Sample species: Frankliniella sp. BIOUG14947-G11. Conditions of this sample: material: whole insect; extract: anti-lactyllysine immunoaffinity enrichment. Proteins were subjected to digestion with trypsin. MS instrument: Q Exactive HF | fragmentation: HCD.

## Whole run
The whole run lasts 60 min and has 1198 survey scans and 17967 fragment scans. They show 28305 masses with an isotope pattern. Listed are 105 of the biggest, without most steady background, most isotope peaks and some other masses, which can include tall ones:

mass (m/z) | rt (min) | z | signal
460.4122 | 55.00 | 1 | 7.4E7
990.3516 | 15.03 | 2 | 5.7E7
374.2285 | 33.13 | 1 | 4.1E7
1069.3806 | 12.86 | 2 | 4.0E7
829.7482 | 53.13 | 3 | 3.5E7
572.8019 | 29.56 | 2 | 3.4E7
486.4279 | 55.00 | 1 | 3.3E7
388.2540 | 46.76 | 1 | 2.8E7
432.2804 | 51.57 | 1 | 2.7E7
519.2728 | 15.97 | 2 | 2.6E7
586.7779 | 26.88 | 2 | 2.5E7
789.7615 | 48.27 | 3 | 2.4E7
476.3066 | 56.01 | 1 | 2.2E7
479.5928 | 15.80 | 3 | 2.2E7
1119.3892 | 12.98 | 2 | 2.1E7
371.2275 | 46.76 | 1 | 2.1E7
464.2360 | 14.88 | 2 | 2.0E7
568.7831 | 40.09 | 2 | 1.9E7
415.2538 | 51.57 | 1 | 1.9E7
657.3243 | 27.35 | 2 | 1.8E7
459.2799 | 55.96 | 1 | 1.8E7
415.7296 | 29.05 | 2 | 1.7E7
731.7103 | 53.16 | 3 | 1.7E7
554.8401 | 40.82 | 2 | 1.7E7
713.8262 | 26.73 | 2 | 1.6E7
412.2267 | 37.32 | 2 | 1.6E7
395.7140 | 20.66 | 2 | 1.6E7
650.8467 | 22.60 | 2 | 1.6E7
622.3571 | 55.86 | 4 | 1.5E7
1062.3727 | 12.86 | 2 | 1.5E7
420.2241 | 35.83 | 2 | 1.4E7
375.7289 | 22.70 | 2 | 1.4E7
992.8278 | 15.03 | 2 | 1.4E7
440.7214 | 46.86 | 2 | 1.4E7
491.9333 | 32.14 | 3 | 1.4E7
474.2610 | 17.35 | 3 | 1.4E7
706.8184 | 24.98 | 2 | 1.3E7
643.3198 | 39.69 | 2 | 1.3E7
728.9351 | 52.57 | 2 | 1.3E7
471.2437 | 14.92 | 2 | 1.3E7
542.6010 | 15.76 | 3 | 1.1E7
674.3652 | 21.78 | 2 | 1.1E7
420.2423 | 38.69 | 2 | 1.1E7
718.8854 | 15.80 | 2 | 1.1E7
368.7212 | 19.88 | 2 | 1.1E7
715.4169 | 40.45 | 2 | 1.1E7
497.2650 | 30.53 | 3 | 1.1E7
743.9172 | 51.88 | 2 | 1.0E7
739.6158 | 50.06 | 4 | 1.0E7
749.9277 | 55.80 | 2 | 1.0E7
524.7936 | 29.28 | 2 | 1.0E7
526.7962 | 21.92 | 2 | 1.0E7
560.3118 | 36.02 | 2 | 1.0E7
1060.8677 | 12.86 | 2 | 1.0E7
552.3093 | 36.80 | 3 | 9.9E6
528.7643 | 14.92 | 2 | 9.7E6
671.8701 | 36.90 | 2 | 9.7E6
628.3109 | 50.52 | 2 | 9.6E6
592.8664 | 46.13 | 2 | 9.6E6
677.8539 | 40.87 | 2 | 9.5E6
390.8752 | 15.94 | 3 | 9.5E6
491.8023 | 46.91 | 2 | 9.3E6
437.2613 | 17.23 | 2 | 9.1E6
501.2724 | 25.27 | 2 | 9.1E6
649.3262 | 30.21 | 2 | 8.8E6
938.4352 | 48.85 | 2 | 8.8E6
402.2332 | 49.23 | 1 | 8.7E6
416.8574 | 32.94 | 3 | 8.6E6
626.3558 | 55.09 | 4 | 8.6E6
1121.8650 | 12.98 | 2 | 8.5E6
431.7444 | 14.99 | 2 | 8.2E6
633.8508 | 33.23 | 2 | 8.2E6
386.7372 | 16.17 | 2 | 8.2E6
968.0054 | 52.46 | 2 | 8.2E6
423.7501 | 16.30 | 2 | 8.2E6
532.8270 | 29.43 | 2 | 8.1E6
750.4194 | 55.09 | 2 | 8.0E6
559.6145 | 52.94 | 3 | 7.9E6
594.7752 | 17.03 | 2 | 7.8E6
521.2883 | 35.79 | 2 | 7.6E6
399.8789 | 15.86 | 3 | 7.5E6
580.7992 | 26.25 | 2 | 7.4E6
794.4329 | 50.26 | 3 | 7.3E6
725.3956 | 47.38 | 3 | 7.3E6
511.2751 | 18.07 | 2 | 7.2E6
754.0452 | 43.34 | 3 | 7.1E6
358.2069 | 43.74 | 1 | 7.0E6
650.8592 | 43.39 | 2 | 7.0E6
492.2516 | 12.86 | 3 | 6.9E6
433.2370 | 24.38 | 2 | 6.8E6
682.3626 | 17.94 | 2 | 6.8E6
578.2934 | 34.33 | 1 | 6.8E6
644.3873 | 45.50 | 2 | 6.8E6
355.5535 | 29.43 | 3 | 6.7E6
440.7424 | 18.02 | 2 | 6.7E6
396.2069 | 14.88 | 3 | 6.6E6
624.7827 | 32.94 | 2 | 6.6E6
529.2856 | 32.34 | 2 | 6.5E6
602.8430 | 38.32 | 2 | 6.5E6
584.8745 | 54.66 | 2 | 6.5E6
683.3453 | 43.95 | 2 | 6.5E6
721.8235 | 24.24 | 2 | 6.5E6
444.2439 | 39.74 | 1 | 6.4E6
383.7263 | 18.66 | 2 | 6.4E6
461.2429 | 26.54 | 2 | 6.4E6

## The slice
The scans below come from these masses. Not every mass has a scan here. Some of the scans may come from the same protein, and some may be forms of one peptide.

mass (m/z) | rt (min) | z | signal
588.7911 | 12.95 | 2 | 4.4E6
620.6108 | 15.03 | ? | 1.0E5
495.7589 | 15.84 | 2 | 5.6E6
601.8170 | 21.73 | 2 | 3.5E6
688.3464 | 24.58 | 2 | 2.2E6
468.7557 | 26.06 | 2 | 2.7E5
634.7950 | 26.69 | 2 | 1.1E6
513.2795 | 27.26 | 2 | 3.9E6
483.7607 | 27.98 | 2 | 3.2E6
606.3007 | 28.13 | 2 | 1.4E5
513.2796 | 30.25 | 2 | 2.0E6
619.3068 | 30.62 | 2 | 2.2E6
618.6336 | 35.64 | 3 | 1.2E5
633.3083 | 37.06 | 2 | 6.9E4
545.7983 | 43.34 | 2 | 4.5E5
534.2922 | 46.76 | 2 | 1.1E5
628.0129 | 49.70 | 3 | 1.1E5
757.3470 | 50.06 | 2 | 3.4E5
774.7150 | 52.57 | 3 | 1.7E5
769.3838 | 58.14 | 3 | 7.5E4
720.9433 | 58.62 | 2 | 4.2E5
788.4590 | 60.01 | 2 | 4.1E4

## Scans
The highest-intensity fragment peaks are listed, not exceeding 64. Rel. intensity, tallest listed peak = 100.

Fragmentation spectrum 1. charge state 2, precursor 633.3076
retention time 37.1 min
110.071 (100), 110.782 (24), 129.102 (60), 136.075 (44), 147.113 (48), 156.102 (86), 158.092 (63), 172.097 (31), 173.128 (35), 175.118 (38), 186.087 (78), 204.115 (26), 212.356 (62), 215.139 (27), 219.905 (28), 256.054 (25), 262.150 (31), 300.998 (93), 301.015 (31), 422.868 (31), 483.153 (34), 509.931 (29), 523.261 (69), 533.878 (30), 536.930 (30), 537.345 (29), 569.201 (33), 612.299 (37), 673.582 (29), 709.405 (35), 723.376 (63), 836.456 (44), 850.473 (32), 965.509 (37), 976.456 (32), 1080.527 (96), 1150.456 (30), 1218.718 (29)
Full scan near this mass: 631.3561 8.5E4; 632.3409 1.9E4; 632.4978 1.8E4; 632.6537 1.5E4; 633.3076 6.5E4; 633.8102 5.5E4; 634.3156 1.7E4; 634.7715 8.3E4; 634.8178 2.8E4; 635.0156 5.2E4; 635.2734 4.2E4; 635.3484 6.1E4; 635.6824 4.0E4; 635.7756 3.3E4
Possible identities:
  NADELK(lac)NFSR [90%]
Ion assignments:
110.071 (100) "?", 110.782 (24) "?", 129.102 (60) "?", 136.075 (44) "?", 147.113 (48) "?", 156.102 (86) "?", 158.092 (63) "a2", 172.097 (31) "?", 173.128 (35) "?", 175.118 (38) "y1", 186.087 (78) "b2", 204.115 (26) "?", 212.356 (62) "?", 215.139 (27) "?", 219.905 (28) "?", 256.054 (25) "?", 262.150 (31) "y2", 300.998 (93) "?", 301.015 (31) "?", 422.868 (31) "?", 483.153 (34) "?", 509.931 (29) "?", 523.261 (69) "y4", 533.878 (30) "?", 536.930 (30) "?", 537.345 (29) "?", 569.201 (33) "?", 612.299 (37) "?", 673.582 (29) "?", 709.405 (35) "?", 723.376 (63) "y5", 836.456 (44) "y6", 850.473 (32) "?", 965.509 (37) "y7", 976.456 (32) "?", 1080.527 (96) "y8", 1150.456 (30) "?", 1218.718 (29) "?"

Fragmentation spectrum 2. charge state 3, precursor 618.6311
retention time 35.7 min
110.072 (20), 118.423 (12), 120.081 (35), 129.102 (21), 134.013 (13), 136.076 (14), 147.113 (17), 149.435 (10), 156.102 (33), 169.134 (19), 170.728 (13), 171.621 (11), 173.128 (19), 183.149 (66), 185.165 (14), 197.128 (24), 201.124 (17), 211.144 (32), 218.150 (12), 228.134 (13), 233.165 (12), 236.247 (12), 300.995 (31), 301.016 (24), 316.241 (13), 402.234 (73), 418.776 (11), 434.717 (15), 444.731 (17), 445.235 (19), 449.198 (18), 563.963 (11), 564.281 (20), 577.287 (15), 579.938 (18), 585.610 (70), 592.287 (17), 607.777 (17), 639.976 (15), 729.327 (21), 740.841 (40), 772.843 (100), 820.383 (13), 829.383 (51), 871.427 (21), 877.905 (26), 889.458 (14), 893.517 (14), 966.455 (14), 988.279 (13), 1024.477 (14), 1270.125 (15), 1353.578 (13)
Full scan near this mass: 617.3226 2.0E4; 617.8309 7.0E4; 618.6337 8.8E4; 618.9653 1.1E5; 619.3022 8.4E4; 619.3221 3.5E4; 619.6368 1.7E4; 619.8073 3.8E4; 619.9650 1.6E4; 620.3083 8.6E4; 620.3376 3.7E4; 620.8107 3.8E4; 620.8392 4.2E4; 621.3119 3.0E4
Possible identities:
  VPISGWHGDNM(ox)LEPSAK [98%]
Ion assignments:
110.072 (20) "immonium H", 118.423 (12) "?", 120.081 (35) "?", 129.102 (21) "y1-H2O", 134.013 (13) "?", 136.076 (14) "?", 147.113 (17) "y1", 149.435 (10) "?", 156.102 (33) "?", 169.134 (19) "a2", 170.728 (13) "?", 171.621 (11) "?", 173.128 (19) "?", 183.149 (66) "?", 185.165 (14) "?", 197.128 (24) "b2", 201.124 (17) "y2-NH3", 211.144 (32) "?", 218.150 (12) "y2", 228.134 (13) "?", 233.165 (12) "?", 236.247 (12) "?", 300.995 (31) "?", 301.016 (24) "?", 316.241 (13) "?", 402.234 (73) "y4", 418.776 (11) "?", 434.717 (15) "?", 444.731 (17) "?", 445.235 (19) "?", 449.198 (18) "?", 563.963 (11) "?", 564.281 (20) "?", 577.287 (15) "?", 579.938 (18) "?", 585.610 (70) "y16+++", 592.287 (17) "?", 607.777 (17) "y11++", 639.976 (15) "?", 729.327 (21) "y13++", 740.841 (40) "y14-CH4SO++", 772.843 (100) "y14++", 820.383 (13) "y15-H2O++", 829.383 (51) "y15++", 871.427 (21) "?", 877.905 (26) "y16++", 889.458 (14) "?", 893.517 (14) "?", 966.455 (14) "?", 988.279 (13) "?", 1024.477 (14) "?", 1270.125 (15) "?", 1353.578 (13) "?"

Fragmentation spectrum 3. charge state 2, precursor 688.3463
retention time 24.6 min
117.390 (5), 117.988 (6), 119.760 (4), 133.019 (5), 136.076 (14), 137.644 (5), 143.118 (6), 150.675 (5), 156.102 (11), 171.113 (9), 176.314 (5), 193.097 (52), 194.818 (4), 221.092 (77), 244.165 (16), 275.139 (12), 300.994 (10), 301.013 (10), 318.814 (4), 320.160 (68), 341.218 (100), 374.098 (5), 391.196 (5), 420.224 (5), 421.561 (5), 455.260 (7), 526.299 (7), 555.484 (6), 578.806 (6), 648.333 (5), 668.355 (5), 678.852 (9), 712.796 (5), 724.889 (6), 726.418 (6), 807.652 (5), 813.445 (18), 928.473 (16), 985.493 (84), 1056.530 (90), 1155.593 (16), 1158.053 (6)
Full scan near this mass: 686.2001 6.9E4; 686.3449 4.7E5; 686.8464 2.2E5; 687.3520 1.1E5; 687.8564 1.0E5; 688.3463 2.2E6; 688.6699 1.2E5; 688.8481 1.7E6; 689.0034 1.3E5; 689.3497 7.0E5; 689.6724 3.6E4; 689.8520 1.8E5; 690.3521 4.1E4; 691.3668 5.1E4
Possible identities:
  GYVAGDSK(lac)ANPPK [90%]
Ion assignments:
117.390 (5) "?", 117.988 (6) "?", 119.760 (4) "?", 133.019 (5) "?", 136.076 (14) "immonium Y", 137.644 (5) "?", 143.118 (6) "int VA-CO", 150.675 (5) "?", 156.102 (11) "?", 171.113 (9) "int VA", 176.314 (5) "?", 193.097 (52) "a2", 194.818 (4) "?", 221.092 (77) "b2", 244.165 (16) "y2", 275.139 (12) "?", 300.994 (10) "?", 301.013 (10) "?", 318.814 (4) "?", 320.160 (68) "b3", 341.218 (100) "y3", 374.098 (5) "?", 391.196 (5) "b4", 420.224 (5) "?", 421.561 (5) "?", 455.260 (7) "y4", 526.299 (7) "y5", 555.484 (6) "?", 578.806 (6) "?", 648.333 (5) "?", 668.355 (5) "?", 678.852 (9) "?", 712.796 (5) "?", 724.889 (6) "?", 726.418 (6) "y6", 807.652 (5) "?", 813.445 (18) "y7", 928.473 (16) "y8", 985.493 (84) "y9", 1056.530 (90) "y10", 1155.593 (16) "y11", 1158.053 (6) "?"

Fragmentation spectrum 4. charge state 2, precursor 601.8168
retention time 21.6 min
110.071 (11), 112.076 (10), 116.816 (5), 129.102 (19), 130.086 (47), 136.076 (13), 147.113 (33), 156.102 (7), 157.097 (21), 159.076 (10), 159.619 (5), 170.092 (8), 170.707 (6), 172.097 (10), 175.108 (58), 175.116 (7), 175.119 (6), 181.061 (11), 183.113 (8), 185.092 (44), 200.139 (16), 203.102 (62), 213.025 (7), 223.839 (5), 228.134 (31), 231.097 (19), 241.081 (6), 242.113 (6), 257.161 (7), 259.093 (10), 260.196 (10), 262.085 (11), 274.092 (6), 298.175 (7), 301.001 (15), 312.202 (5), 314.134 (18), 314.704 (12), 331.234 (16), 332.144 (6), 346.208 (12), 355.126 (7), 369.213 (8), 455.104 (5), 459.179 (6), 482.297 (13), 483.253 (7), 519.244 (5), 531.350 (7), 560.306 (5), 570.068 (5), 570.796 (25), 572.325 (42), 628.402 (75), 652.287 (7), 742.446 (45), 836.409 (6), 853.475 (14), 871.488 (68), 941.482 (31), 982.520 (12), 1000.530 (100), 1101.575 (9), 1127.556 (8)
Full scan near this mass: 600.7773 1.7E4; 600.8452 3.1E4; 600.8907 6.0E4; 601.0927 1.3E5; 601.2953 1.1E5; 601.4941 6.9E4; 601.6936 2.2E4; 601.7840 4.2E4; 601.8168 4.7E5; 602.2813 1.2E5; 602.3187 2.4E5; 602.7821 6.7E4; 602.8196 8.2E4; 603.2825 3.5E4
Possible identities:
  TTEENPK(lac)AIK [90%]
Ion assignments:
110.071 (11) "?", 112.076 (10) "?", 116.816 (5) "?", 129.102 (19) "y1-H2O", 130.086 (47) "y1-NH3", 136.076 (13) "?", 147.113 (33) "y1", 156.102 (7) "?", 157.097 (21) "?", 159.076 (10) "?", 159.619 (5) "?", 170.092 (8) "?", 170.707 (6) "?", 172.097 (10) "?", 175.108 (58) "a2", 175.116 (7) "?", 175.119 (6) "?", 181.061 (11) "?", 183.113 (8) "?", 185.092 (44) "b2-H2O", 200.139 (16) "?", 203.102 (62) "b2", 213.025 (7) "?", 223.839 (5) "?", 228.134 (31) "?", 231.097 (19) "int TE", 241.081 (6) "int EE-H2O", 242.113 (6) "?", 257.161 (7) "?", 259.093 (10) "int EE", 260.196 (10) "y2", 262.085 (11) "?", 274.092 (6) "?", 298.175 (7) "int PK(lac)", 301.001 (15) "?", 312.202 (5) "?", 314.134 (18) "b3-H2O", 314.704 (12) "y5++", 331.234 (16) "y3", 332.144 (6) "b3", 346.208 (12) "?", 355.126 (7) "?", 369.213 (8) "int PK(lac)A", 455.104 (5) "?", 459.179 (6) "?", 482.297 (13) "int PK(lac)AI", 483.253 (7) "int NPK(lac)A", 519.244 (5) "?", 531.350 (7) "y4", 560.306 (5) "?", 570.068 (5) "?", 570.796 (25) "?", 572.325 (42) "?", 628.402 (75) "y5", 652.287 (7) "?", 742.446 (45) "y6", 836.409 (6) "?", 853.475 (14) "y7-H2O", 871.488 (68) "y7", 941.482 (31) "?", 982.520 (12) "y8-H2O", 1000.530 (100) "y8", 1101.575 (9) "y9", 1127.556 (8) "?"

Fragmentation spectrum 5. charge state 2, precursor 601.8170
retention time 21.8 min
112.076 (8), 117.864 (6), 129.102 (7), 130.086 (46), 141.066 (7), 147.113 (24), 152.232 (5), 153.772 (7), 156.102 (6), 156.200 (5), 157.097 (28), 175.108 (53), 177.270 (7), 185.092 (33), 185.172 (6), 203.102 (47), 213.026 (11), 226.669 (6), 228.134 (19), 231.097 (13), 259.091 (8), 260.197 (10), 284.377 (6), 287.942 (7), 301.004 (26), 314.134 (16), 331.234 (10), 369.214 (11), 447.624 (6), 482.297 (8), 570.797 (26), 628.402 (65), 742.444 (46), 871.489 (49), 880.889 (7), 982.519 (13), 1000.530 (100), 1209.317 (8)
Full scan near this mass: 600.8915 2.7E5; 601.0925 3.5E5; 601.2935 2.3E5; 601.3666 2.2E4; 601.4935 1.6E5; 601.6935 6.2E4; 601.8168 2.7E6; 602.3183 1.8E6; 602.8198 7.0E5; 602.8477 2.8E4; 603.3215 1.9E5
Same precursor as scan 4 and at about the same time. Recurring here: scan 4's b2, y1, y2, y3, y5, y6, y7 and y8.
Possible identities:
  TTEENPK(lac)AIK [90%]
Ion assignments:
112.076 (8) "?", 117.864 (6) "?", 129.102 (7) "y1-H2O", 130.086 (46) "y1-NH3", 141.066 (7) "?", 147.113 (24) "y1", 152.232 (5) "?", 153.772 (7) "?", 156.102 (6) "?", 156.200 (5) "?", 157.097 (28) "?", 175.108 (53) "a2", 177.270 (7) "?", 185.092 (33) "b2-H2O", 185.172 (6) "?", 203.102 (47) "b2", 213.026 (11) "?", 226.669 (6) "?", 228.134 (19) "?", 231.097 (13) "int TE", 259.091 (8) "int EE", 260.197 (10) "y2", 284.377 (6) "?", 287.942 (7) "?", 301.004 (26) "?", 314.134 (16) "b3-H2O", 331.234 (10) "y3", 369.214 (11) "int PK(lac)A", 447.624 (6) "?", 482.297 (8) "int PK(lac)AI", 570.797 (26) "?", 628.402 (65) "y5", 742.444 (46) "y6", 871.489 (49) "y7", 880.889 (7) "?", 982.519 (13) "y8-H2O", 1000.530 (100) "y8", 1209.317 (8) "?"

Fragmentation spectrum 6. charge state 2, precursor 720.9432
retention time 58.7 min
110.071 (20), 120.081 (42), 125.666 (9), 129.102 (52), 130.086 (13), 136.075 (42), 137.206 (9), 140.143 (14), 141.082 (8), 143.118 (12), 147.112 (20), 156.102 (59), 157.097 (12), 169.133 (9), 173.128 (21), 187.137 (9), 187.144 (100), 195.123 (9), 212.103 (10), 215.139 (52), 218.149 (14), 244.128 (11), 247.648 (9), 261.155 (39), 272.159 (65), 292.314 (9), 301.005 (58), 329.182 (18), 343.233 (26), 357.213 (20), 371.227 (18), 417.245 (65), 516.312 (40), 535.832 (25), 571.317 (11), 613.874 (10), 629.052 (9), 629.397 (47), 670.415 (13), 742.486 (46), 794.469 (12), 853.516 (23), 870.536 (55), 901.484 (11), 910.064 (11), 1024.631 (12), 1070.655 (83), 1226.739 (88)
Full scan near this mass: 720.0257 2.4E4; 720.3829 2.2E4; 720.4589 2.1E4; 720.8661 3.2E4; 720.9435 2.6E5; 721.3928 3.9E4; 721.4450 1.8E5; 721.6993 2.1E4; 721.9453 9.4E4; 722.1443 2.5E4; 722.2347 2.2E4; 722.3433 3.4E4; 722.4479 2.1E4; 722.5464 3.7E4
Possible identities:
  TLGVK(lac)QLIVGVNK [90%]
Ion assignments:
110.071 (20) "?", 120.081 (42) "?", 125.666 (9) "?", 129.102 (52) "y1-H2O", 130.086 (13) "y1-NH3", 136.075 (42) "?", 137.206 (9) "?", 140.143 (14) "?", 141.082 (8) "?", 143.118 (12) "?", 147.112 (20) "y1", 156.102 (59) "?", 157.097 (12) "int GV", 169.133 (9) "?", 173.128 (21) "?", 187.137 (9) "?", 187.144 (100) "a2", 195.123 (9) "?", 212.103 (10) "?", 215.139 (52) "b2", 218.149 (14) "?", 244.128 (11) "y2-NH3", 247.648 (9) "?", 261.155 (39) "y2", 272.159 (65) "b3", 292.314 (9) "?", 301.005 (58) "?", 329.182 (18) "int K(lac)Q", 343.233 (26) "a4", 357.213 (20) "int GVK(lac)", 371.227 (18) "b4", 417.245 (65) "y4", 516.312 (40) "y5", 535.832 (25) "y9++", 571.317 (11) "?", 613.874 (10) "y11++", 629.052 (9) "?", 629.397 (47) "y6", 670.415 (13) "y12++", 742.486 (46) "y7", 794.469 (12) "b7-H2O", 853.516 (23) "y8-NH3", 870.536 (55) "y8", 901.484 (11) "?", 910.064 (11) "?", 1024.631 (12) "b9", 1070.655 (83) "y9", 1226.739 (88) "y11"

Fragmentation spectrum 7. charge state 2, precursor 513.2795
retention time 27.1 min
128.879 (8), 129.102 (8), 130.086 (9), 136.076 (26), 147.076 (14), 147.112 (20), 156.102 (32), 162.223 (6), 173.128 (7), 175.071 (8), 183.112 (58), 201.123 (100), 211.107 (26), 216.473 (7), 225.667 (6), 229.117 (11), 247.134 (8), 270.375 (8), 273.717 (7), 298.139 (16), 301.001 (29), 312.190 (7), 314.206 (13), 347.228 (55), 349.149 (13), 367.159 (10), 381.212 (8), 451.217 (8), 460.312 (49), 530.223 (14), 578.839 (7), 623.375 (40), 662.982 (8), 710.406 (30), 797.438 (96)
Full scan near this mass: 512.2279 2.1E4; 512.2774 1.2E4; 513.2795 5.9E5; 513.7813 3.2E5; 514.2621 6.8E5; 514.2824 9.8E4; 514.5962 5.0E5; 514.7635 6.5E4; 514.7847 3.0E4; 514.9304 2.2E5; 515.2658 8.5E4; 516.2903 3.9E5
Possible identities:
  EVSSYIK(lac)K [90%]
Ion assignments:
128.879 (8) "?", 129.102 (8) "y1-H2O", 130.086 (9) "y1-NH3", 136.076 (26) "immonium Y", 147.076 (14) "int SS-CO", 147.112 (20) "y1", 156.102 (32) "?", 162.223 (6) "?", 173.128 (7) "?", 175.071 (8) "int SS", 183.112 (58) "?", 201.123 (100) "a2", 211.107 (26) "b2-H2O", 216.473 (7) "?", 225.667 (6) "?", 229.117 (11) "b2", 247.134 (8) "?", 270.375 (8) "?", 273.717 (7) "?", 298.139 (16) "b3-H2O", 301.001 (29) "?", 312.190 (7) "y4++", 314.206 (13) "int IK(lac)", 347.228 (55) "y2", 349.149 (13) "?", 367.159 (10) "?", 381.212 (8) "?", 451.217 (8) "int SSYI", 460.312 (49) "y3", 530.223 (14) "?", 578.839 (7) "?", 623.375 (40) "y4", 662.982 (8) "?", 710.406 (30) "y5", 797.438 (96) "y6"

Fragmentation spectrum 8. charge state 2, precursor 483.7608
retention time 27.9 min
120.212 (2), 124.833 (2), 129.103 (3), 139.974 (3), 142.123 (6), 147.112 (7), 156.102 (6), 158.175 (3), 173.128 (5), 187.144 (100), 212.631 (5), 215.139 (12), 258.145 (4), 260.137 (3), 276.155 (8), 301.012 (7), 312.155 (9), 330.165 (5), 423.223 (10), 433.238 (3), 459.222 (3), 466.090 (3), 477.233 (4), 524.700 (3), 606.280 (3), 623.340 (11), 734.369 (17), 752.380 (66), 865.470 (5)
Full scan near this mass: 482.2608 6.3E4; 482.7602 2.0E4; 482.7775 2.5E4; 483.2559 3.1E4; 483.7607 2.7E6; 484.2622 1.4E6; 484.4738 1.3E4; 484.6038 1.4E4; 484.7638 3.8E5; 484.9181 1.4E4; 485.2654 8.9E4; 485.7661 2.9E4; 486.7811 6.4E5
Possible identities:
  TIEK(lac)FEK [75%]
Ion assignments:
120.212 (2) "?", 124.833 (2) "?", 129.103 (3) "y1-H2O", 139.974 (3) "?", 142.123 (6) "?", 147.112 (7) "y1", 156.102 (6) "?", 158.175 (3) "?", 173.128 (5) "?", 187.144 (100) "a2", 212.631 (5) "?", 215.139 (12) "b2", 258.145 (4) "y2-H2O", 260.137 (3) "?", 276.155 (8) "y2", 301.012 (7) "?", 312.155 (9) "int EK(lac)-H2O", 330.165 (5) "int EK(lac)", 423.223 (10) "y3", 433.238 (3) "y6++", 459.222 (3) "int EK(lac)F-H2O", 466.090 (3) "?", 477.233 (4) "int EK(lac)F", 524.700 (3) "?", 606.280 (3) "int EK(lac)FE", 623.340 (11) "y4", 734.369 (17) "y5-H2O", 752.380 (66) "y5", 865.470 (5) "y6"

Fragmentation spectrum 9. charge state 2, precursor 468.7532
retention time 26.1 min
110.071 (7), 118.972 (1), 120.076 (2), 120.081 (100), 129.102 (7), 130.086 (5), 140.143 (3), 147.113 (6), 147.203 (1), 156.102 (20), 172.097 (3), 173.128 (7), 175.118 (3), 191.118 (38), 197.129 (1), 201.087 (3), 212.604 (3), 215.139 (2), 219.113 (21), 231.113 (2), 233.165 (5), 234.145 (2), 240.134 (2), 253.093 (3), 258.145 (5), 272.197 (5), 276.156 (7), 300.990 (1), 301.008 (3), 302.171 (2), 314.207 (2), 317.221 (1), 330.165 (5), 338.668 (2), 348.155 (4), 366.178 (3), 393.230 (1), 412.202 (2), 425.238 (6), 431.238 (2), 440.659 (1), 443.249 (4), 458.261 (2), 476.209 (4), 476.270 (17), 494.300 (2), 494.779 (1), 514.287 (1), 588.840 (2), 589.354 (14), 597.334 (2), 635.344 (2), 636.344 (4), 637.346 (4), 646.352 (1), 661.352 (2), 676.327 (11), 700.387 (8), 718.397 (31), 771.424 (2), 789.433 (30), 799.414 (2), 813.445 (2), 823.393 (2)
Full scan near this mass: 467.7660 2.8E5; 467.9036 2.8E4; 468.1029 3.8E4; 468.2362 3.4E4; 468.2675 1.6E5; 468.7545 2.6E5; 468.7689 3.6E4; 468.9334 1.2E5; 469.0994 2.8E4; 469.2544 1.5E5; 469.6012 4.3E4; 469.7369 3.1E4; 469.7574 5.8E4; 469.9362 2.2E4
Possible identities:
  FAEIK(lac)EK [75%]
Ion assignments:
110.071 (7) "?", 118.972 (1) "?", 120.076 (2) "?", 120.081 (100) "immonium F", 129.102 (7) "y1-H2O", 130.086 (5) "y1-NH3", 140.143 (3) "?", 147.113 (6) "y1", 147.203 (1) "?", 156.102 (20) "?", 172.097 (3) "?", 173.128 (7) "?", 175.118 (3) "?", 191.118 (38) "a2", 197.129 (1) "?", 201.087 (3) "int AE", 212.604 (3) "?", 215.139 (2) "?", 219.113 (21) "b2", 231.113 (2) "?", 233.165 (5) "?", 234.145 (2) "?", 240.134 (2) "?", 253.093 (3) "?", 258.145 (5) "y2-H2O", 272.197 (5) "?", 276.156 (7) "y2", 300.990 (1) "?", 301.008 (3) "?", 302.171 (2) "int K(lac)E-CO", 314.207 (2) "int IK(lac)", 317.221 (1) "?", 330.165 (5) "int K(lac)E", 338.668 (2) "?", 348.155 (4) "b3", 366.178 (3) "?", 393.230 (1) "?", 412.202 (2) "?", 425.238 (6) "int EIK(lac)-H2O", 431.238 (2) "?", 440.659 (1) "?", 443.249 (4) "int EIK(lac)", 458.261 (2) "y3-H2O", 476.209 (4) "?", 476.270 (17) "y3", 494.300 (2) "?", 494.779 (1) "?", 514.287 (1) "int AEIK(lac)", 588.840 (2) "?", 589.354 (14) "y4", 597.334 (2) "?", 635.344 (2) "?", 636.344 (4) "?", 637.346 (4) "?", 646.352 (1) "?", 661.352 (2) "b5", 676.327 (11) "?", 700.387 (8) "y5-H2O", 718.397 (31) "y5", 771.424 (2) "y6-H2O", 789.433 (30) "y6", 799.414 (2) "?", 813.445 (2) "?", 823.393 (2) "?"

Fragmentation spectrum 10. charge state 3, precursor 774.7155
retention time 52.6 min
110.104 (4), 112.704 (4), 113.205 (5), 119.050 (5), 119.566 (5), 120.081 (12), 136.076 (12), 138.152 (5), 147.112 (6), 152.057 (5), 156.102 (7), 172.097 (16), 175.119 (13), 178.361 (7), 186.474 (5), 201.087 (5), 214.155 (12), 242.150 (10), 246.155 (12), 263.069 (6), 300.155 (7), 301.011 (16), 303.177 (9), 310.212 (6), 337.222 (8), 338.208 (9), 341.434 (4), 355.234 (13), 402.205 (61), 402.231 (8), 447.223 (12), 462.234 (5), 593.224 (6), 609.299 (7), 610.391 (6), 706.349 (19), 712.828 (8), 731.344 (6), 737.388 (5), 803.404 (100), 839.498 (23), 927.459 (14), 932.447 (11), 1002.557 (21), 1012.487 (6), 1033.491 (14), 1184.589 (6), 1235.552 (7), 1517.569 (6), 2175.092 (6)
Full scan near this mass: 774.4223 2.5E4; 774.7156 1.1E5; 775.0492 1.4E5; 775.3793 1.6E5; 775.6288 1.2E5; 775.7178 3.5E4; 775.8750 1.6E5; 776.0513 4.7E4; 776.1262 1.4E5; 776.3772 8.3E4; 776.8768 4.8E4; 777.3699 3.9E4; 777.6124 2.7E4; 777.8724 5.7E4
Possible identities:
  QLIVGVN(deam)K(hib)M(ox)DSTEPPFSEAR isolated at M+1 [90%]
Ion assignments:
110.104 (4) "?", 112.704 (4) "?", 113.205 (5) "?", 119.050 (5) "?", 119.566 (5) "?", 120.081 (12) "immonium F", 136.076 (12) "?", 138.152 (5) "?", 147.112 (6) "?", 152.057 (5) "?", 156.102 (7) "?", 172.097 (16) "?", 175.119 (13) "y1", 178.361 (7) "?", 186.474 (5) "?", 201.087 (5) "int EA", 214.155 (12) "a2", 242.150 (10) "b2", 246.155 (12) "y2", 263.069 (6) "int M(ox)D", 300.155 (7) "?", 301.011 (16) "?", 303.177 (9) "?", 310.212 (6) "?", 337.222 (8) "b3-H2O", 338.208 (9) "b3-NH3", 341.434 (4) "?", 355.234 (13) "b3", 402.205 (61) "y7++", 402.231 (8) "?", 447.223 (12) "?", 462.234 (5) "y4", 593.224 (6) "?", 609.299 (7) "y5", 610.391 (6) "b6", 706.349 (19) "y6", 712.828 (8) "?", 731.344 (6) "?", 737.388 (5) "?", 803.404 (100) "y7", 839.498 (23) "?", 927.459 (14) "?", 932.447 (11) "y8", 1002.557 (21) "?", 1012.487 (6) "?", 1033.491 (14) "y9", 1184.589 (6) "b10-NH3", 1235.552 (7) "y11", 1517.569 (6) "?", 2175.092 (6) "?"

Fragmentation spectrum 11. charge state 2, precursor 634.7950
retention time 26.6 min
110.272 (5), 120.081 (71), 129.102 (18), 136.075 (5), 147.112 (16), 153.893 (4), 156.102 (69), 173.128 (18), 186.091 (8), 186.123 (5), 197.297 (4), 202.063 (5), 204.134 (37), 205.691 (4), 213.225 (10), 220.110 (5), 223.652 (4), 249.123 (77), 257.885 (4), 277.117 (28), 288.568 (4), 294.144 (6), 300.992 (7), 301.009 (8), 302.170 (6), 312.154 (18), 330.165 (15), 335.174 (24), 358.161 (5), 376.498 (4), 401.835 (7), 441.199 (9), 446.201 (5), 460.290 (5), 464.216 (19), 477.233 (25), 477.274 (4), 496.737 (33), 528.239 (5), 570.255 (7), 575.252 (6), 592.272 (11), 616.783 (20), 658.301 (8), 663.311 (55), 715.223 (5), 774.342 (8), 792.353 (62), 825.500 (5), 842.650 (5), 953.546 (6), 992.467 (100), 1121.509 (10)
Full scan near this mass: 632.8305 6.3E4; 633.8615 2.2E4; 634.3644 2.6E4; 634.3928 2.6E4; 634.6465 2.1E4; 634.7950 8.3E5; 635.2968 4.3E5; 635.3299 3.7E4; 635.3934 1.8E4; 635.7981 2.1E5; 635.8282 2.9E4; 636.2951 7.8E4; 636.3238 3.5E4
Possible identities:
  FEK(lac)EAQEMGK [90%]
Ion assignments:
110.272 (5) "?", 120.081 (71) "immonium F", 129.102 (18) "y1-H2O", 136.075 (5) "?", 147.112 (16) "y1", 153.893 (4) "?", 156.102 (69) "?", 173.128 (18) "?", 186.091 (8) "?", 186.123 (5) "y2-H2O", 197.297 (4) "?", 202.063 (5) "?", 204.134 (37) "y2", 205.691 (4) "?", 213.225 (10) "?", 220.110 (5) "?", 223.652 (4) "?", 249.123 (77) "a2", 257.885 (4) "?", 277.117 (28) "b2", 288.568 (4) "?", 294.144 (6) "?", 300.992 (7) "?", 301.009 (8) "?", 302.170 (6) "int EK(lac)-CO", 312.154 (18) "int EK(lac)-H2O", 330.165 (15) "int EK(lac)", 335.174 (24) "y3", 358.161 (5) "?", 376.498 (4) "?", 401.835 (7) "?", 441.199 (9) "?", 446.201 (5) "y4-H2O", 460.290 (5) "?", 464.216 (19) "y4", 477.233 (25) "b3", 477.274 (4) "?", 496.737 (33) "y8++", 528.239 (5) "?", 570.255 (7) "?", 575.252 (6) "y5-NH3", 592.272 (11) "y5", 616.783 (20) "?", 658.301 (8) "?", 663.311 (55) "y6", 715.223 (5) "?", 774.342 (8) "y7-H2O", 792.353 (62) "y7", 825.500 (5) "?", 842.650 (5) "?", 953.546 (6) "?", 992.467 (100) "y8", 1121.509 (10) "y9"

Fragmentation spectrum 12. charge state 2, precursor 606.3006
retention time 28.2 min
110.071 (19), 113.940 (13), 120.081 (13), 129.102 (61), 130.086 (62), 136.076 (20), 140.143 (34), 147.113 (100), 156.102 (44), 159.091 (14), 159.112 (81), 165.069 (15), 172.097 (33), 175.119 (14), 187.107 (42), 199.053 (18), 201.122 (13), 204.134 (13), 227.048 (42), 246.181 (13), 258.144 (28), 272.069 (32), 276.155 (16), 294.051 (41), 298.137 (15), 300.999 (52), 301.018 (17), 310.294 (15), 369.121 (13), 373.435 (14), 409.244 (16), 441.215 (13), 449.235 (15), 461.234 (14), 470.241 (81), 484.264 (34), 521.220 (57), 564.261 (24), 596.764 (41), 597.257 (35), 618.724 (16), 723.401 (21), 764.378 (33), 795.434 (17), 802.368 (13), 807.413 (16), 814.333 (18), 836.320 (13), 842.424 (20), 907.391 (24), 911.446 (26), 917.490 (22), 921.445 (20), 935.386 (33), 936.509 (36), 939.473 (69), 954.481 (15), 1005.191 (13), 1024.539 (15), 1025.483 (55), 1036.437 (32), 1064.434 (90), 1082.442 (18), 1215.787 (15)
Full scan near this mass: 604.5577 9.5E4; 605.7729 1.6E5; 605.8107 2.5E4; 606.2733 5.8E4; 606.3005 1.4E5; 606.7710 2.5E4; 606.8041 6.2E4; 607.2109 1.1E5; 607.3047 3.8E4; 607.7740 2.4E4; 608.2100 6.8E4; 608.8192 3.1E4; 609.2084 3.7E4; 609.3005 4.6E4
Possible identities:
  SVNFK(lac)DASSGK [90%]
Ion assignments:
110.071 (19) "?", 113.940 (13) "?", 120.081 (13) "immonium F", 129.102 (61) "y1-H2O", 130.086 (62) "y1-NH3", 136.076 (20) "?", 140.143 (34) "?", 147.113 (100) "y1", 156.102 (44) "?", 159.091 (14) "?", 159.112 (81) "a2", 165.069 (15) "?", 172.097 (33) "?", 175.119 (14) "?", 187.107 (42) "b2", 199.053 (18) "?", 201.122 (13) "?", 204.134 (13) "y2", 227.048 (42) "?", 246.181 (13) "?", 258.144 (28) "?", 272.069 (32) "?", 276.155 (16) "?", 294.051 (41) "?", 298.137 (15) "?", 300.999 (52) "?", 301.018 (17) "?", 310.294 (15) "?", 369.121 (13) "?", 373.435 (14) "?", 409.244 (16) "?", 441.215 (13) "?", 449.235 (15) "y5", 461.234 (14) "?", 470.241 (81) "?", 484.264 (34) "?", 521.220 (57) "?", 564.261 (24) "y6", 596.764 (41) "?", 597.257 (35) "?", 618.724 (16) "?", 723.401 (21) "?", 764.378 (33) "y7", 795.434 (17) "?", 802.368 (13) "?", 807.413 (16) "?", 814.333 (18) "?", 836.320 (13) "?", 842.424 (20) "?", 907.391 (24) "?", 911.446 (26) "y8", 917.490 (22) "?", 921.445 (20) "?", 935.386 (33) "?", 936.509 (36) "?", 939.473 (69) "?", 954.481 (15) "?", 1005.191 (13) "?", 1024.539 (15) "?", 1025.483 (55) "y9", 1036.437 (32) "?", 1064.434 (90) "?", 1082.442 (18) "?", 1215.787 (15) "?"

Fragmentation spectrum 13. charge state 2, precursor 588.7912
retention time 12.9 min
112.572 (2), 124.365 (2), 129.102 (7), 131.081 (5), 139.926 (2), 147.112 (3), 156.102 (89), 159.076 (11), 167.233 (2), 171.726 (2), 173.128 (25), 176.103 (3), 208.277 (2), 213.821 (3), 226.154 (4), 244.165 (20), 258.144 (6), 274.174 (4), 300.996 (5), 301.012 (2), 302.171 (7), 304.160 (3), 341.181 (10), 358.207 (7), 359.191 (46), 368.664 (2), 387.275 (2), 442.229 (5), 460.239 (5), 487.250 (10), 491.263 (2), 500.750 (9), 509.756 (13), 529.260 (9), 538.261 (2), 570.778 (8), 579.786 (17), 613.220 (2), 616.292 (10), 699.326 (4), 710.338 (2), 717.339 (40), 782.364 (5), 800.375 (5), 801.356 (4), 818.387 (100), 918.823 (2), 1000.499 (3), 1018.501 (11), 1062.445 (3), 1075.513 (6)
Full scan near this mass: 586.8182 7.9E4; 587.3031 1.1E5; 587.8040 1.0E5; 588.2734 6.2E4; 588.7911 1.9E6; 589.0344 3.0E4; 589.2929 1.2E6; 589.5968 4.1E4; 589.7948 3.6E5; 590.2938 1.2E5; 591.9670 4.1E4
Possible identities:
  TGK(lac)TTEENPK [90%]
Ion assignments:
112.572 (2) "?", 124.365 (2) "?", 129.102 (7) "y1-H2O", 131.081 (5) "a2", 139.926 (2) "?", 147.112 (3) "y1", 156.102 (89) "?", 159.076 (11) "b2", 167.233 (2) "?", 171.726 (2) "?", 173.128 (25) "?", 176.103 (3) "?", 208.277 (2) "?", 213.821 (3) "?", 226.154 (4) "y2-H2O", 244.165 (20) "y2", 258.144 (6) "int GK(lac)", 274.174 (4) "int K(lac)T-CO", 300.996 (5) "?", 301.012 (2) "?", 302.171 (7) "int K(lac)T", 304.160 (3) "?", 341.181 (10) "b3-H2O", 358.207 (7) "y3", 359.191 (46) "b3", 368.664 (2) "?", 387.275 (2) "?", 442.229 (5) "b4-H2O", 460.239 (5) "b4", 487.250 (10) "y4", 491.263 (2) "?", 500.750 (9) "y8-H2O++", 509.756 (13) "y8++", 529.260 (9) "y9-H2O++", 538.261 (2) "y9++", 570.778 (8) "?", 579.786 (17) "prec-H2O++", 613.220 (2) "?", 616.292 (10) "y5", 699.326 (4) "y6-H2O", 710.338 (2) "?", 717.339 (40) "y6", 782.364 (5) "?", 800.375 (5) "y7-H2O", 801.356 (4) "b7-H2O", 818.387 (100) "y7", 918.823 (2) "?", 1000.499 (3) "y8-H2O", 1018.501 (11) "y8", 1062.445 (3) "?", 1075.513 (6) "?"

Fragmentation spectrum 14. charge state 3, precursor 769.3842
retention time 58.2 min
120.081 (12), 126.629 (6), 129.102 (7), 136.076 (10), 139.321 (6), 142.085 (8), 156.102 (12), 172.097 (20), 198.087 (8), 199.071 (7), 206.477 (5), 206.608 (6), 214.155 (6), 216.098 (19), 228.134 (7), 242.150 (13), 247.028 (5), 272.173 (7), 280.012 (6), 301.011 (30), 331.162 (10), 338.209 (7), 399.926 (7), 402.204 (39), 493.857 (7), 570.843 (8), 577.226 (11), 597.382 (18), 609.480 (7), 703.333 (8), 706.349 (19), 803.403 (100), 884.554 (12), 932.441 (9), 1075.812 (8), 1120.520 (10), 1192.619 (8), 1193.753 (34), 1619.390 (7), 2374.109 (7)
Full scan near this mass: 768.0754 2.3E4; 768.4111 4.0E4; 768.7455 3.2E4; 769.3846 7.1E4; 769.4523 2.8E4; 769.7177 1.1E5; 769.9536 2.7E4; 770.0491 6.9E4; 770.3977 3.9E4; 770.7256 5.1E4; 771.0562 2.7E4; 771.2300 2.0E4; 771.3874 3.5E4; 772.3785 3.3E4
Possible identities:
  QLIVGVN(deam)K(hib)MDSTEPPFSEAR isolated at M+1 [40%]
Ion assignments:
120.081 (12) "immonium F", 126.629 (6) "?", 129.102 (7) "?", 136.076 (10) "?", 139.321 (6) "?", 142.085 (8) "?", 156.102 (12) "?", 172.097 (20) "?", 198.087 (8) "?", 199.071 (7) "?", 206.477 (5) "?", 206.608 (6) "?", 214.155 (6) "a2", 216.098 (19) "?", 228.134 (7) "?", 242.150 (13) "b2", 247.028 (5) "?", 272.173 (7) "?", 280.012 (6) "?", 301.011 (30) "?", 331.162 (10) "?", 338.209 (7) "b3-NH3", 399.926 (7) "?", 402.204 (39) "y7++", 493.857 (7) "?", 570.843 (8) "?", 577.226 (11) "?", 597.382 (18) "?", 609.480 (7) "?", 703.333 (8) "?", 706.349 (19) "y6", 803.403 (100) "y7", 884.554 (12) "?", 932.441 (9) "y8", 1075.812 (8) "?", 1120.520 (10) "y10", 1192.619 (8) "?", 1193.753 (34) "?", 1619.390 (7) "?", 2374.109 (7) "?"

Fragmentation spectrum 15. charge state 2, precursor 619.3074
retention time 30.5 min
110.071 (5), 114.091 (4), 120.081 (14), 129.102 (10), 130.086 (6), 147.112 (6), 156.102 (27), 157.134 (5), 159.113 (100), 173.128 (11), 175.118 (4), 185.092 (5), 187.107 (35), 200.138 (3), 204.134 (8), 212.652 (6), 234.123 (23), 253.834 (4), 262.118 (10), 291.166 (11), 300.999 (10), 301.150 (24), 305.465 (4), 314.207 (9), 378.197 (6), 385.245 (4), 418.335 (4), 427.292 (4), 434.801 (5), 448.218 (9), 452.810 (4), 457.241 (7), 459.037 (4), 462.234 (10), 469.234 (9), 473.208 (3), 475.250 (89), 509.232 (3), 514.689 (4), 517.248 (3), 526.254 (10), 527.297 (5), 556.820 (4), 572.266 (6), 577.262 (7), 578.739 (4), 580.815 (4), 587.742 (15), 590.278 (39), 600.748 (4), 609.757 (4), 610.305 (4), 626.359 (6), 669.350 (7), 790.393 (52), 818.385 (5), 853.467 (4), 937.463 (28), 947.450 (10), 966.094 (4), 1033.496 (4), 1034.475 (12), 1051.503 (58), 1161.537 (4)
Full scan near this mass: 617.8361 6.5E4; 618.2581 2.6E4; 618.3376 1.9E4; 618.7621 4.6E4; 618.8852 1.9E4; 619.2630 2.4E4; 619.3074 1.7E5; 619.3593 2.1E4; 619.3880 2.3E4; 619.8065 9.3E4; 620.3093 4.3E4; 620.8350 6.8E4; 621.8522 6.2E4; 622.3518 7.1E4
Possible identities:
  SVNFK(lac)DPSSGK [90%]
Ion assignments:
110.071 (5) "?", 114.091 (4) "?", 120.081 (14) "immonium F", 129.102 (10) "y1-H2O", 130.086 (6) "y1-NH3", 147.112 (6) "y1", 156.102 (27) "?", 157.134 (5) "?", 159.113 (100) "a2", 173.128 (11) "?", 175.118 (4) "?", 185.092 (5) "int PS", 187.107 (35) "b2", 200.138 (3) "?", 204.134 (8) "y2", 212.652 (6) "?", 234.123 (23) "int NF-CO", 253.834 (4) "?", 262.118 (10) "int NF", 291.166 (11) "y3", 300.999 (10) "?", 301.150 (24) "b3", 305.465 (4) "?", 314.207 (9) "?", 378.197 (6) "y4", 385.245 (4) "?", 418.335 (4) "?", 427.292 (4) "?", 434.801 (5) "?", 448.218 (9) "b4", 452.810 (4) "?", 457.241 (7) "y5-H2O", 459.037 (4) "?", 462.234 (10) "int NFK(lac)", 469.234 (9) "y8++", 473.208 (3) "?", 475.250 (89) "y5", 509.232 (3) "b9-NH3++", 514.689 (4) "?", 517.248 (3) "y9-H2O++", 526.254 (10) "y9++", 527.297 (5) "?", 556.820 (4) "?", 572.266 (6) "y6-H2O", 577.262 (7) "int NFK(lac)D", 578.739 (4) "?", 580.815 (4) "?", 587.742 (15) "?", 590.278 (39) "y6", 600.748 (4) "?", 609.757 (4) "?", 610.305 (4) "prec-H2O++", 626.359 (6) "?", 669.350 (7) "?", 790.393 (52) "y7", 818.385 (5) "?", 853.467 (4) "?", 937.463 (28) "y8", 947.450 (10) "b8", 966.094 (4) "?", 1033.496 (4) "y9-H2O", 1034.475 (12) "b9", 1051.503 (58) "y9", 1161.537 (4) "?"

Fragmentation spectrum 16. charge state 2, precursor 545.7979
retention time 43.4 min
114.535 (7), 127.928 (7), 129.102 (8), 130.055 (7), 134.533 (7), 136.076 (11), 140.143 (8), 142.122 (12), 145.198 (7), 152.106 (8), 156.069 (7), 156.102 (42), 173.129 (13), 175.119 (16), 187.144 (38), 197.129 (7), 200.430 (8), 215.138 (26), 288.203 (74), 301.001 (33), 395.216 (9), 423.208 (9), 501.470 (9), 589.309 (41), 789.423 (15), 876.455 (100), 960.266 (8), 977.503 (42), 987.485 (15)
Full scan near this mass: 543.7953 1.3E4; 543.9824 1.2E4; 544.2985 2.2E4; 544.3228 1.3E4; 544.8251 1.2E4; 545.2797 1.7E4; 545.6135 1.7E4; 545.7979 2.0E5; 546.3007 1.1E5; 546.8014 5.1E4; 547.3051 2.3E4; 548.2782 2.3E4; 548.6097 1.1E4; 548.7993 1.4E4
Possible identities:
  LTSK(lac)WDLR [90%]
Ion assignments:
114.535 (7) "?", 127.928 (7) "?", 129.102 (8) "?", 130.055 (7) "?", 134.533 (7) "?", 136.076 (11) "?", 140.143 (8) "?", 142.122 (12) "?", 145.198 (7) "?", 152.106 (8) "?", 156.069 (7) "?", 156.102 (42) "?", 173.129 (13) "?", 175.119 (16) "y1", 187.144 (38) "a2", 197.129 (7) "b2-H2O", 200.430 (8) "?", 215.138 (26) "b2", 288.203 (74) "y2", 301.001 (33) "?", 395.216 (9) "y5++", 423.208 (9) "?", 501.470 (9) "?", 589.309 (41) "y4", 789.423 (15) "y5", 876.455 (100) "y6", 960.266 (8) "?", 977.503 (42) "y7", 987.485 (15) "?"

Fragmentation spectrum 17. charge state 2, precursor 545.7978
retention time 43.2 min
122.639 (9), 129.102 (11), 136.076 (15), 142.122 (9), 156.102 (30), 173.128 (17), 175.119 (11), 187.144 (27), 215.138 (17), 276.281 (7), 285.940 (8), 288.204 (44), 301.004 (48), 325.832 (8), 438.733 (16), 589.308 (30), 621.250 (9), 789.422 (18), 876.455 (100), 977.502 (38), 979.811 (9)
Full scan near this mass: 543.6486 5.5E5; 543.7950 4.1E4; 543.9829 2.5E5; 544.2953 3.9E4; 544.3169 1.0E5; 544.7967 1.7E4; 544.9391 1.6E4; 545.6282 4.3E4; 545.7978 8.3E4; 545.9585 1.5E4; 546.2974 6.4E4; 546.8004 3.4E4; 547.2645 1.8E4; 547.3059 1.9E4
Same precursor as scan 16 and at about the same time. Recurring here: that scan's b2, y1, y2, y4, y5, y6 and y7.
Possible identities:
  LTSK(lac)WDLR [90%]
Ion assignments:
122.639 (9) "?", 129.102 (11) "?", 136.076 (15) "?", 142.122 (9) "?", 156.102 (30) "?", 173.128 (17) "?", 175.119 (11) "y1", 187.144 (27) "a2", 215.138 (17) "b2", 276.281 (7) "?", 285.940 (8) "?", 288.204 (44) "y2", 301.004 (48) "?", 325.832 (8) "?", 438.733 (16) "y6++", 589.308 (30) "y4", 621.250 (9) "?", 789.422 (18) "y5", 876.455 (100) "y6", 977.502 (38) "y7", 979.811 (9) "?"

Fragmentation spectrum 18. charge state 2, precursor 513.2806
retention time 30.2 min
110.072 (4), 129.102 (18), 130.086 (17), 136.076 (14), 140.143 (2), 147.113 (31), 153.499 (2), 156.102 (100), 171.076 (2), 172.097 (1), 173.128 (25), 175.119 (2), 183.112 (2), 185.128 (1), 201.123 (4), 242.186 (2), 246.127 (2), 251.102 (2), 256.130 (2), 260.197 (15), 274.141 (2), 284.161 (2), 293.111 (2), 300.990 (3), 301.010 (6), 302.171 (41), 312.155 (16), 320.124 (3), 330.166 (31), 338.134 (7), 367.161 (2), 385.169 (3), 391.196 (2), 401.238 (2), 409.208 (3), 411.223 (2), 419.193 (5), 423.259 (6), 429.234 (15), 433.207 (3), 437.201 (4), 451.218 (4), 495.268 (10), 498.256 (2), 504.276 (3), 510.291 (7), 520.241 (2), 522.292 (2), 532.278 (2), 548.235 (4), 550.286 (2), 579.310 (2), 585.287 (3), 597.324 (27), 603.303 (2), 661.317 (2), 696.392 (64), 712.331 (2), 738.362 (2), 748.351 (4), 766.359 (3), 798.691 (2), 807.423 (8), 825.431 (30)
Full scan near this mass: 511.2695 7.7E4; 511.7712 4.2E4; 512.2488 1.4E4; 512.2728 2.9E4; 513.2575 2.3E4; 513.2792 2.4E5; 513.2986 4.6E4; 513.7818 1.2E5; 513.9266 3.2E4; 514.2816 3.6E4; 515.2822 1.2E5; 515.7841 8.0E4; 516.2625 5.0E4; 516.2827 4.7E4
Possible identities:
  K(lac)EVSSYIK [90%]
Ion assignments:
110.072 (4) "?", 129.102 (18) "y1-H2O", 130.086 (17) "y1-NH3", 136.076 (14) "immonium Y", 140.143 (2) "?", 147.113 (31) "y1", 153.499 (2) "?", 156.102 (100) "?", 171.076 (2) "?", 172.097 (1) "?", 173.128 (25) "a1", 175.119 (2) "?", 183.112 (2) "?", 185.128 (1) "?", 201.123 (4) "?", 242.186 (2) "y2-H2O", 246.127 (2) "?", 251.102 (2) "int SY", 256.130 (2) "int VSS-H2O", 260.197 (15) "y2", 274.141 (2) "int VSS", 284.161 (2) "?", 293.111 (2) "?", 300.990 (3) "?", 301.010 (6) "?", 302.171 (41) "a2", 312.155 (16) "b2-H2O", 320.124 (3) "int SSY-H2O", 330.166 (31) "b2", 338.134 (7) "int SSY", 367.161 (2) "?", 385.169 (3) "?", 391.196 (2) "?", 401.238 (2) "a3", 409.208 (3) "?", 411.223 (2) "b3-H2O", 419.193 (5) "?", 423.259 (6) "y3", 429.234 (15) "b3", 433.207 (3) "?", 437.201 (4) "int VSSY", 451.218 (4) "int SSYI", 495.268 (10) "?", 498.256 (2) "b4-H2O", 504.276 (3) "prec-H2O++", 510.291 (7) "y4", 520.241 (2) "?", 522.292 (2) "?", 532.278 (2) "?", 548.235 (4) "?", 550.286 (2) "?", 579.310 (2) "y5-H2O", 585.287 (3) "b5-H2O", 597.324 (27) "y5", 603.303 (2) "b5", 661.317 (2) "?", 696.392 (64) "y6", 712.331 (2) "?", 738.362 (2) "a6", 748.351 (4) "b6-H2O", 766.359 (3) "b6", 798.691 (2) "?", 807.423 (8) "y7-H2O", 825.431 (30) "y7"

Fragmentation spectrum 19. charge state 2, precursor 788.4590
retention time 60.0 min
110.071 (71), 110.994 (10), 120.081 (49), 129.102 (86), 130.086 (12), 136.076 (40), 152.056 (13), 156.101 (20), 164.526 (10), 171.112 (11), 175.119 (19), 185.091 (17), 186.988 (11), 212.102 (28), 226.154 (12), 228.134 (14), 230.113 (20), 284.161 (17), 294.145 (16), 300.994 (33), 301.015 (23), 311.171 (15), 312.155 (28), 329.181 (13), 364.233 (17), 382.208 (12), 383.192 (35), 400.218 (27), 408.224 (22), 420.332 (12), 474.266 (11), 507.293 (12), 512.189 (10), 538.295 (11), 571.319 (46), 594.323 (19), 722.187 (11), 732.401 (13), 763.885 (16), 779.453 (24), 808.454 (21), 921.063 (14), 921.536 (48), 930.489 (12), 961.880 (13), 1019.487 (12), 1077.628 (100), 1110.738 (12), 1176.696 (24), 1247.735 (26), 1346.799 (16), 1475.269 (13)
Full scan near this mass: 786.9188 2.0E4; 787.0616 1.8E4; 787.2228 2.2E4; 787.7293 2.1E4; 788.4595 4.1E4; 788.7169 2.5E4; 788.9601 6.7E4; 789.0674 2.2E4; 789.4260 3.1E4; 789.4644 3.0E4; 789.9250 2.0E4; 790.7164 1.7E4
Possible identities:
  QTVAVGVIK(hib)SVNFK [90%]
Ion assignments:
110.071 (71) "?", 110.994 (10) "?", 120.081 (49) "immonium F", 129.102 (86) "y1-H2O", 130.086 (12) "y1-NH3", 136.076 (40) "?", 152.056 (13) "?", 156.101 (20) "?", 164.526 (10) "?", 171.112 (11) "int VA", 175.119 (19) "?", 185.091 (17) "?", 186.988 (11) "?", 212.102 (28) "b2-H2O", 226.154 (12) "?", 228.134 (14) "int AVG", 230.113 (20) "b2", 284.161 (17) "?", 294.145 (16) "?", 300.994 (33) "?", 301.015 (23) "?", 311.171 (15) "b3-H2O", 312.155 (28) "b3-NH3", 329.181 (13) "b3", 364.233 (17) "?", 382.208 (12) "b4-H2O", 383.192 (35) "b4-NH3", 400.218 (27) "b4", 408.224 (22) "y3", 420.332 (12) "?", 474.266 (11) "?", 507.293 (12) "y4", 512.189 (10) "?", 538.295 (11) "b6-H2O", 571.319 (46) "?", 594.323 (19) "y5", 722.187 (11) "?", 732.401 (13) "?", 763.885 (16) "?", 779.453 (24) "prec-H2O++", 808.454 (21) "y6", 921.063 (14) "?", 921.536 (48) "y7", 930.489 (12) "?", 961.880 (13) "?", 1019.487 (12) "?", 1077.628 (100) "y9", 1110.738 (12) "?", 1176.696 (24) "y10", 1247.735 (26) "y11", 1346.799 (16) "y12", 1475.269 (13) "?"

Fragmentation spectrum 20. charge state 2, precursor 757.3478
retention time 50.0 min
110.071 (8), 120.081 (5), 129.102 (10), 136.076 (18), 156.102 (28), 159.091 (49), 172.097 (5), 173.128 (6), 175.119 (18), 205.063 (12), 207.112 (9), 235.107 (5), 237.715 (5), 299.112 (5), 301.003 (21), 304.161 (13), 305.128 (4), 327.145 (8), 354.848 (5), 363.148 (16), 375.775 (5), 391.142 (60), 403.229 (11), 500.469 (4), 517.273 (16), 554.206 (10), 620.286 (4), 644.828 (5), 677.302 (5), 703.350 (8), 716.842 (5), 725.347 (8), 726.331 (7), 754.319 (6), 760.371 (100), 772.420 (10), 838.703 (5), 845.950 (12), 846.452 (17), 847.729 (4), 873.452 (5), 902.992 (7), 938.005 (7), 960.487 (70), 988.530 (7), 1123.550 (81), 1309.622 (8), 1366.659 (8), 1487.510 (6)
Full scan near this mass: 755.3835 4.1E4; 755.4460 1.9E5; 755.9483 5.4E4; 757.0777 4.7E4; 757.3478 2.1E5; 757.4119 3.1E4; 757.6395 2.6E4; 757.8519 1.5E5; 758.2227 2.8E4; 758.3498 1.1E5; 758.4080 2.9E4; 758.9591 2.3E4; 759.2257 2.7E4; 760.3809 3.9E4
Possible identities:
  M(ox)GWYK(lac)GWNVER [90%]
Ion assignments:
110.071 (8) "?", 120.081 (5) "?", 129.102 (10) "?", 136.076 (18) "immonium Y", 156.102 (28) "?", 159.091 (49) "immonium W", 172.097 (5) "?", 173.128 (6) "?", 175.119 (18) "y1", 205.063 (12) "b2", 207.112 (9) "?", 235.107 (5) "?", 237.715 (5) "?", 299.112 (5) "?", 301.003 (21) "?", 304.161 (13) "y2", 305.128 (4) "?", 327.145 (8) "b3-CH4SO", 354.848 (5) "?", 363.148 (16) "a3", 375.775 (5) "?", 391.142 (60) "b3", 403.229 (11) "y3", 500.469 (4) "?", 517.273 (16) "y4", 554.206 (10) "b4", 620.286 (4) "?", 644.828 (5) "?", 677.302 (5) "?", 703.350 (8) "y5", 716.842 (5) "?", 725.347 (8) "prec-CH4SO++", 726.331 (7) "a5", 754.319 (6) "b5", 760.371 (100) "y6", 772.420 (10) "?", 838.703 (5) "?", 845.950 (12) "?", 846.452 (17) "?", 847.729 (4) "?", 873.452 (5) "?", 902.992 (7) "?", 938.005 (7) "?", 960.487 (70) "y7", 988.530 (7) "?", 1123.550 (81) "y8", 1309.622 (8) "y9", 1366.659 (8) "y10", 1487.510 (6) "?"

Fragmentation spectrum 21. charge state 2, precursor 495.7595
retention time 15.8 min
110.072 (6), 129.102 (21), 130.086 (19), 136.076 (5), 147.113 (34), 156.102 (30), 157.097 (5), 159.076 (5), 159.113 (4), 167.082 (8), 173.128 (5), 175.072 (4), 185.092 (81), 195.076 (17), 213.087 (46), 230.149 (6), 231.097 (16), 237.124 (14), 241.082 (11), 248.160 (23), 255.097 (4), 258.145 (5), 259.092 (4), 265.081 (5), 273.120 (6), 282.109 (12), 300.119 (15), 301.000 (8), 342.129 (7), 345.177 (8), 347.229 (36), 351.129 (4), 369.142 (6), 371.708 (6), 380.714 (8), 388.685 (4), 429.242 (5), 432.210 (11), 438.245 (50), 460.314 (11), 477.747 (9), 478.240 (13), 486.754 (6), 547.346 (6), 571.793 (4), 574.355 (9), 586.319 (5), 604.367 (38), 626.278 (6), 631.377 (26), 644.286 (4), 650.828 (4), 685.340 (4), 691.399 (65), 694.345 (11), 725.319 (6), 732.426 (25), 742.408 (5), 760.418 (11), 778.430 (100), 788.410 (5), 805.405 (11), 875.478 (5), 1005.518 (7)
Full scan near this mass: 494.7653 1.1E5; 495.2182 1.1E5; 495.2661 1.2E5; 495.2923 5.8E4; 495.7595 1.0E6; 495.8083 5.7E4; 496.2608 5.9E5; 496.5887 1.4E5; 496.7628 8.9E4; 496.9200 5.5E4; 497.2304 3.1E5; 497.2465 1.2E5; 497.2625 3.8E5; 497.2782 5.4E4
Possible identities:
  DPSSGK(lac)VTK [90%]
Ion assignments:
110.072 (6) "?", 129.102 (21) "y1-H2O", 130.086 (19) "y1-NH3", 136.076 (5) "?", 147.113 (34) "y1", 156.102 (30) "?", 157.097 (5) "?", 159.076 (5) "?", 159.113 (4) "?", 167.082 (8) "?", 173.128 (5) "?", 175.072 (4) "int SS", 185.092 (81) "a2", 195.076 (17) "b2-H2O", 213.087 (46) "b2", 230.149 (6) "y2-H2O", 231.097 (16) "?", 237.124 (14) "?", 241.082 (11) "?", 248.160 (23) "y2", 255.097 (4) "?", 258.145 (5) "int GK(lac)", 259.092 (4) "?", 265.081 (5) "?", 273.120 (6) "?", 282.109 (12) "b3-H2O", 300.119 (15) "b3", 301.000 (8) "?", 342.129 (7) "?", 345.177 (8) "int SGK(lac)", 347.229 (36) "y3", 351.129 (4) "?", 369.142 (6) "b4-H2O", 371.708 (6) "?", 380.714 (8) "y7-H2O++", 388.685 (4) "?", 429.242 (5) "y8-H2O++", 432.210 (11) "int SSGK(lac)", 438.245 (50) "y8++", 460.314 (11) "?", 477.747 (9) "?", 478.240 (13) "?", 486.754 (6) "prec-H2O++", 547.346 (6) "y4", 571.793 (4) "?", 574.355 (9) "?", 586.319 (5) "?", 604.367 (38) "y5", 626.278 (6) "b6-H2O", 631.377 (26) "?", 644.286 (4) "b6", 650.828 (4) "?", 685.340 (4) "?", 691.399 (65) "y6", 694.345 (11) "?", 725.319 (6) "?", 732.426 (25) "?", 742.408 (5) "?", 760.418 (11) "y7-H2O", 778.430 (100) "y7", 788.410 (5) "?", 805.405 (11) "?", 875.478 (5) "y8", 1005.518 (7) "?"

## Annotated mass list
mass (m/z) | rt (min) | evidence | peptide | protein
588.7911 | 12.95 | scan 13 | TGK(lac)TTEENPK | Elongation factor 1-alpha (A0A6J1TCL7)
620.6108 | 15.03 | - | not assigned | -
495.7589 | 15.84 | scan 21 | DPSSGK(lac)VTK | Elongation factor 1-alpha (A0A6J1TCL7)
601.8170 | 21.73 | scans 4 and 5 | TTEENPK(lac)AIK | Elongation factor 1-alpha (A0A6J1TCL7)
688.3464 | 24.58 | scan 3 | GYVAGDSK(lac)ANPPK | Elongation factor 1-alpha (A0A6J1TCL7)
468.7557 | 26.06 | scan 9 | FAEIK(lac)EK (uncertain) | Elongation factor 1-alpha (A0A6J1TCL7), if the peptide is right
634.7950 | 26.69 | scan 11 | FEK(lac)EAQEMGK | Elongation factor 1-alpha (A0A6J1TCL7)
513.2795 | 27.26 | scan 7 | EVSSYIK(lac)K | Elongation factor 1-alpha (A0A6J1TCL7)
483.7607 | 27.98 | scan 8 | TIEK(lac)FEK (uncertain) | Elongation factor 1-alpha (A0A6J1TCL7), if the peptide is right
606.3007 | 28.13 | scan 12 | SVNFK(lac)DASSGK | a variant or close relative of Elongation factor 1-alpha (A0A6J1TCL7)
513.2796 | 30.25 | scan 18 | K(lac)EVSSYIK | Elongation factor 1-alpha (A0A6J1TCL7)
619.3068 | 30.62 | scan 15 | SVNFK(lac)DPSSGK | Elongation factor 1-alpha (A0A6J1TCL7)
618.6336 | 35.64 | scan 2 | VPISGWHGDNM(ox)LEPSAK | Elongation factor 1-alpha (A0A6J1TCL7)
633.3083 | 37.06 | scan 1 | NADELK(lac)NFSR | T-complex protein 1 subunit theta (A0A6J1SEW2)
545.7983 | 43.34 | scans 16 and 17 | LTSK(lac)WDLR | T-complex protein 1 subunit theta (A0A6J1SEW2)
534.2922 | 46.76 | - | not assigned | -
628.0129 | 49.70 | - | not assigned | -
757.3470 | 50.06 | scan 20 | M(ox)GWYK(lac)GWNVER | Elongation factor 1-alpha (A0A6J1TCL7)
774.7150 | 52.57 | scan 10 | QLIVGVN(deam)K(hib)M(ox)DSTEPPFSEAR isolated at M+1 | Elongation factor 1-alpha (A0A6J1TCL7)
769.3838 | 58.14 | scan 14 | QLIVGVN(deam)K(hib)MDSTEPPFSEAR isolated at M+1 (only a guess) | Elongation factor 1-alpha (A0A6J1TCL7), if the peptide is right
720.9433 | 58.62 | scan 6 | TLGVK(lac)QLIVGVNK | Elongation factor 1-alpha (A0A6J1TCL7)
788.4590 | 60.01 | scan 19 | QTVAVGVIK(hib)SVNFK | Elongation factor 1-alpha (A0A6J1TCL7)

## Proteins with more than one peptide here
- Scans 1, 16 and 17: 2 peptides of T-complex protein 1 subunit theta (LOC113207397, A0A6J1SEW2, Frankliniella occidentalis). These scans cover residues 261-270 and 315-322 of its 546 residues.
- Scans 2, 3, 4, 5, 6, 7, 10, 11, 12, 13, 15, 18, 19, 20 and 21: 14 peptides of Elongation factor 1-alpha (LOC113215584, A0A6J1TCL7, Frankliniella occidentalis) or of its close relatives. Scans 8, 9 and 14 may belong here too.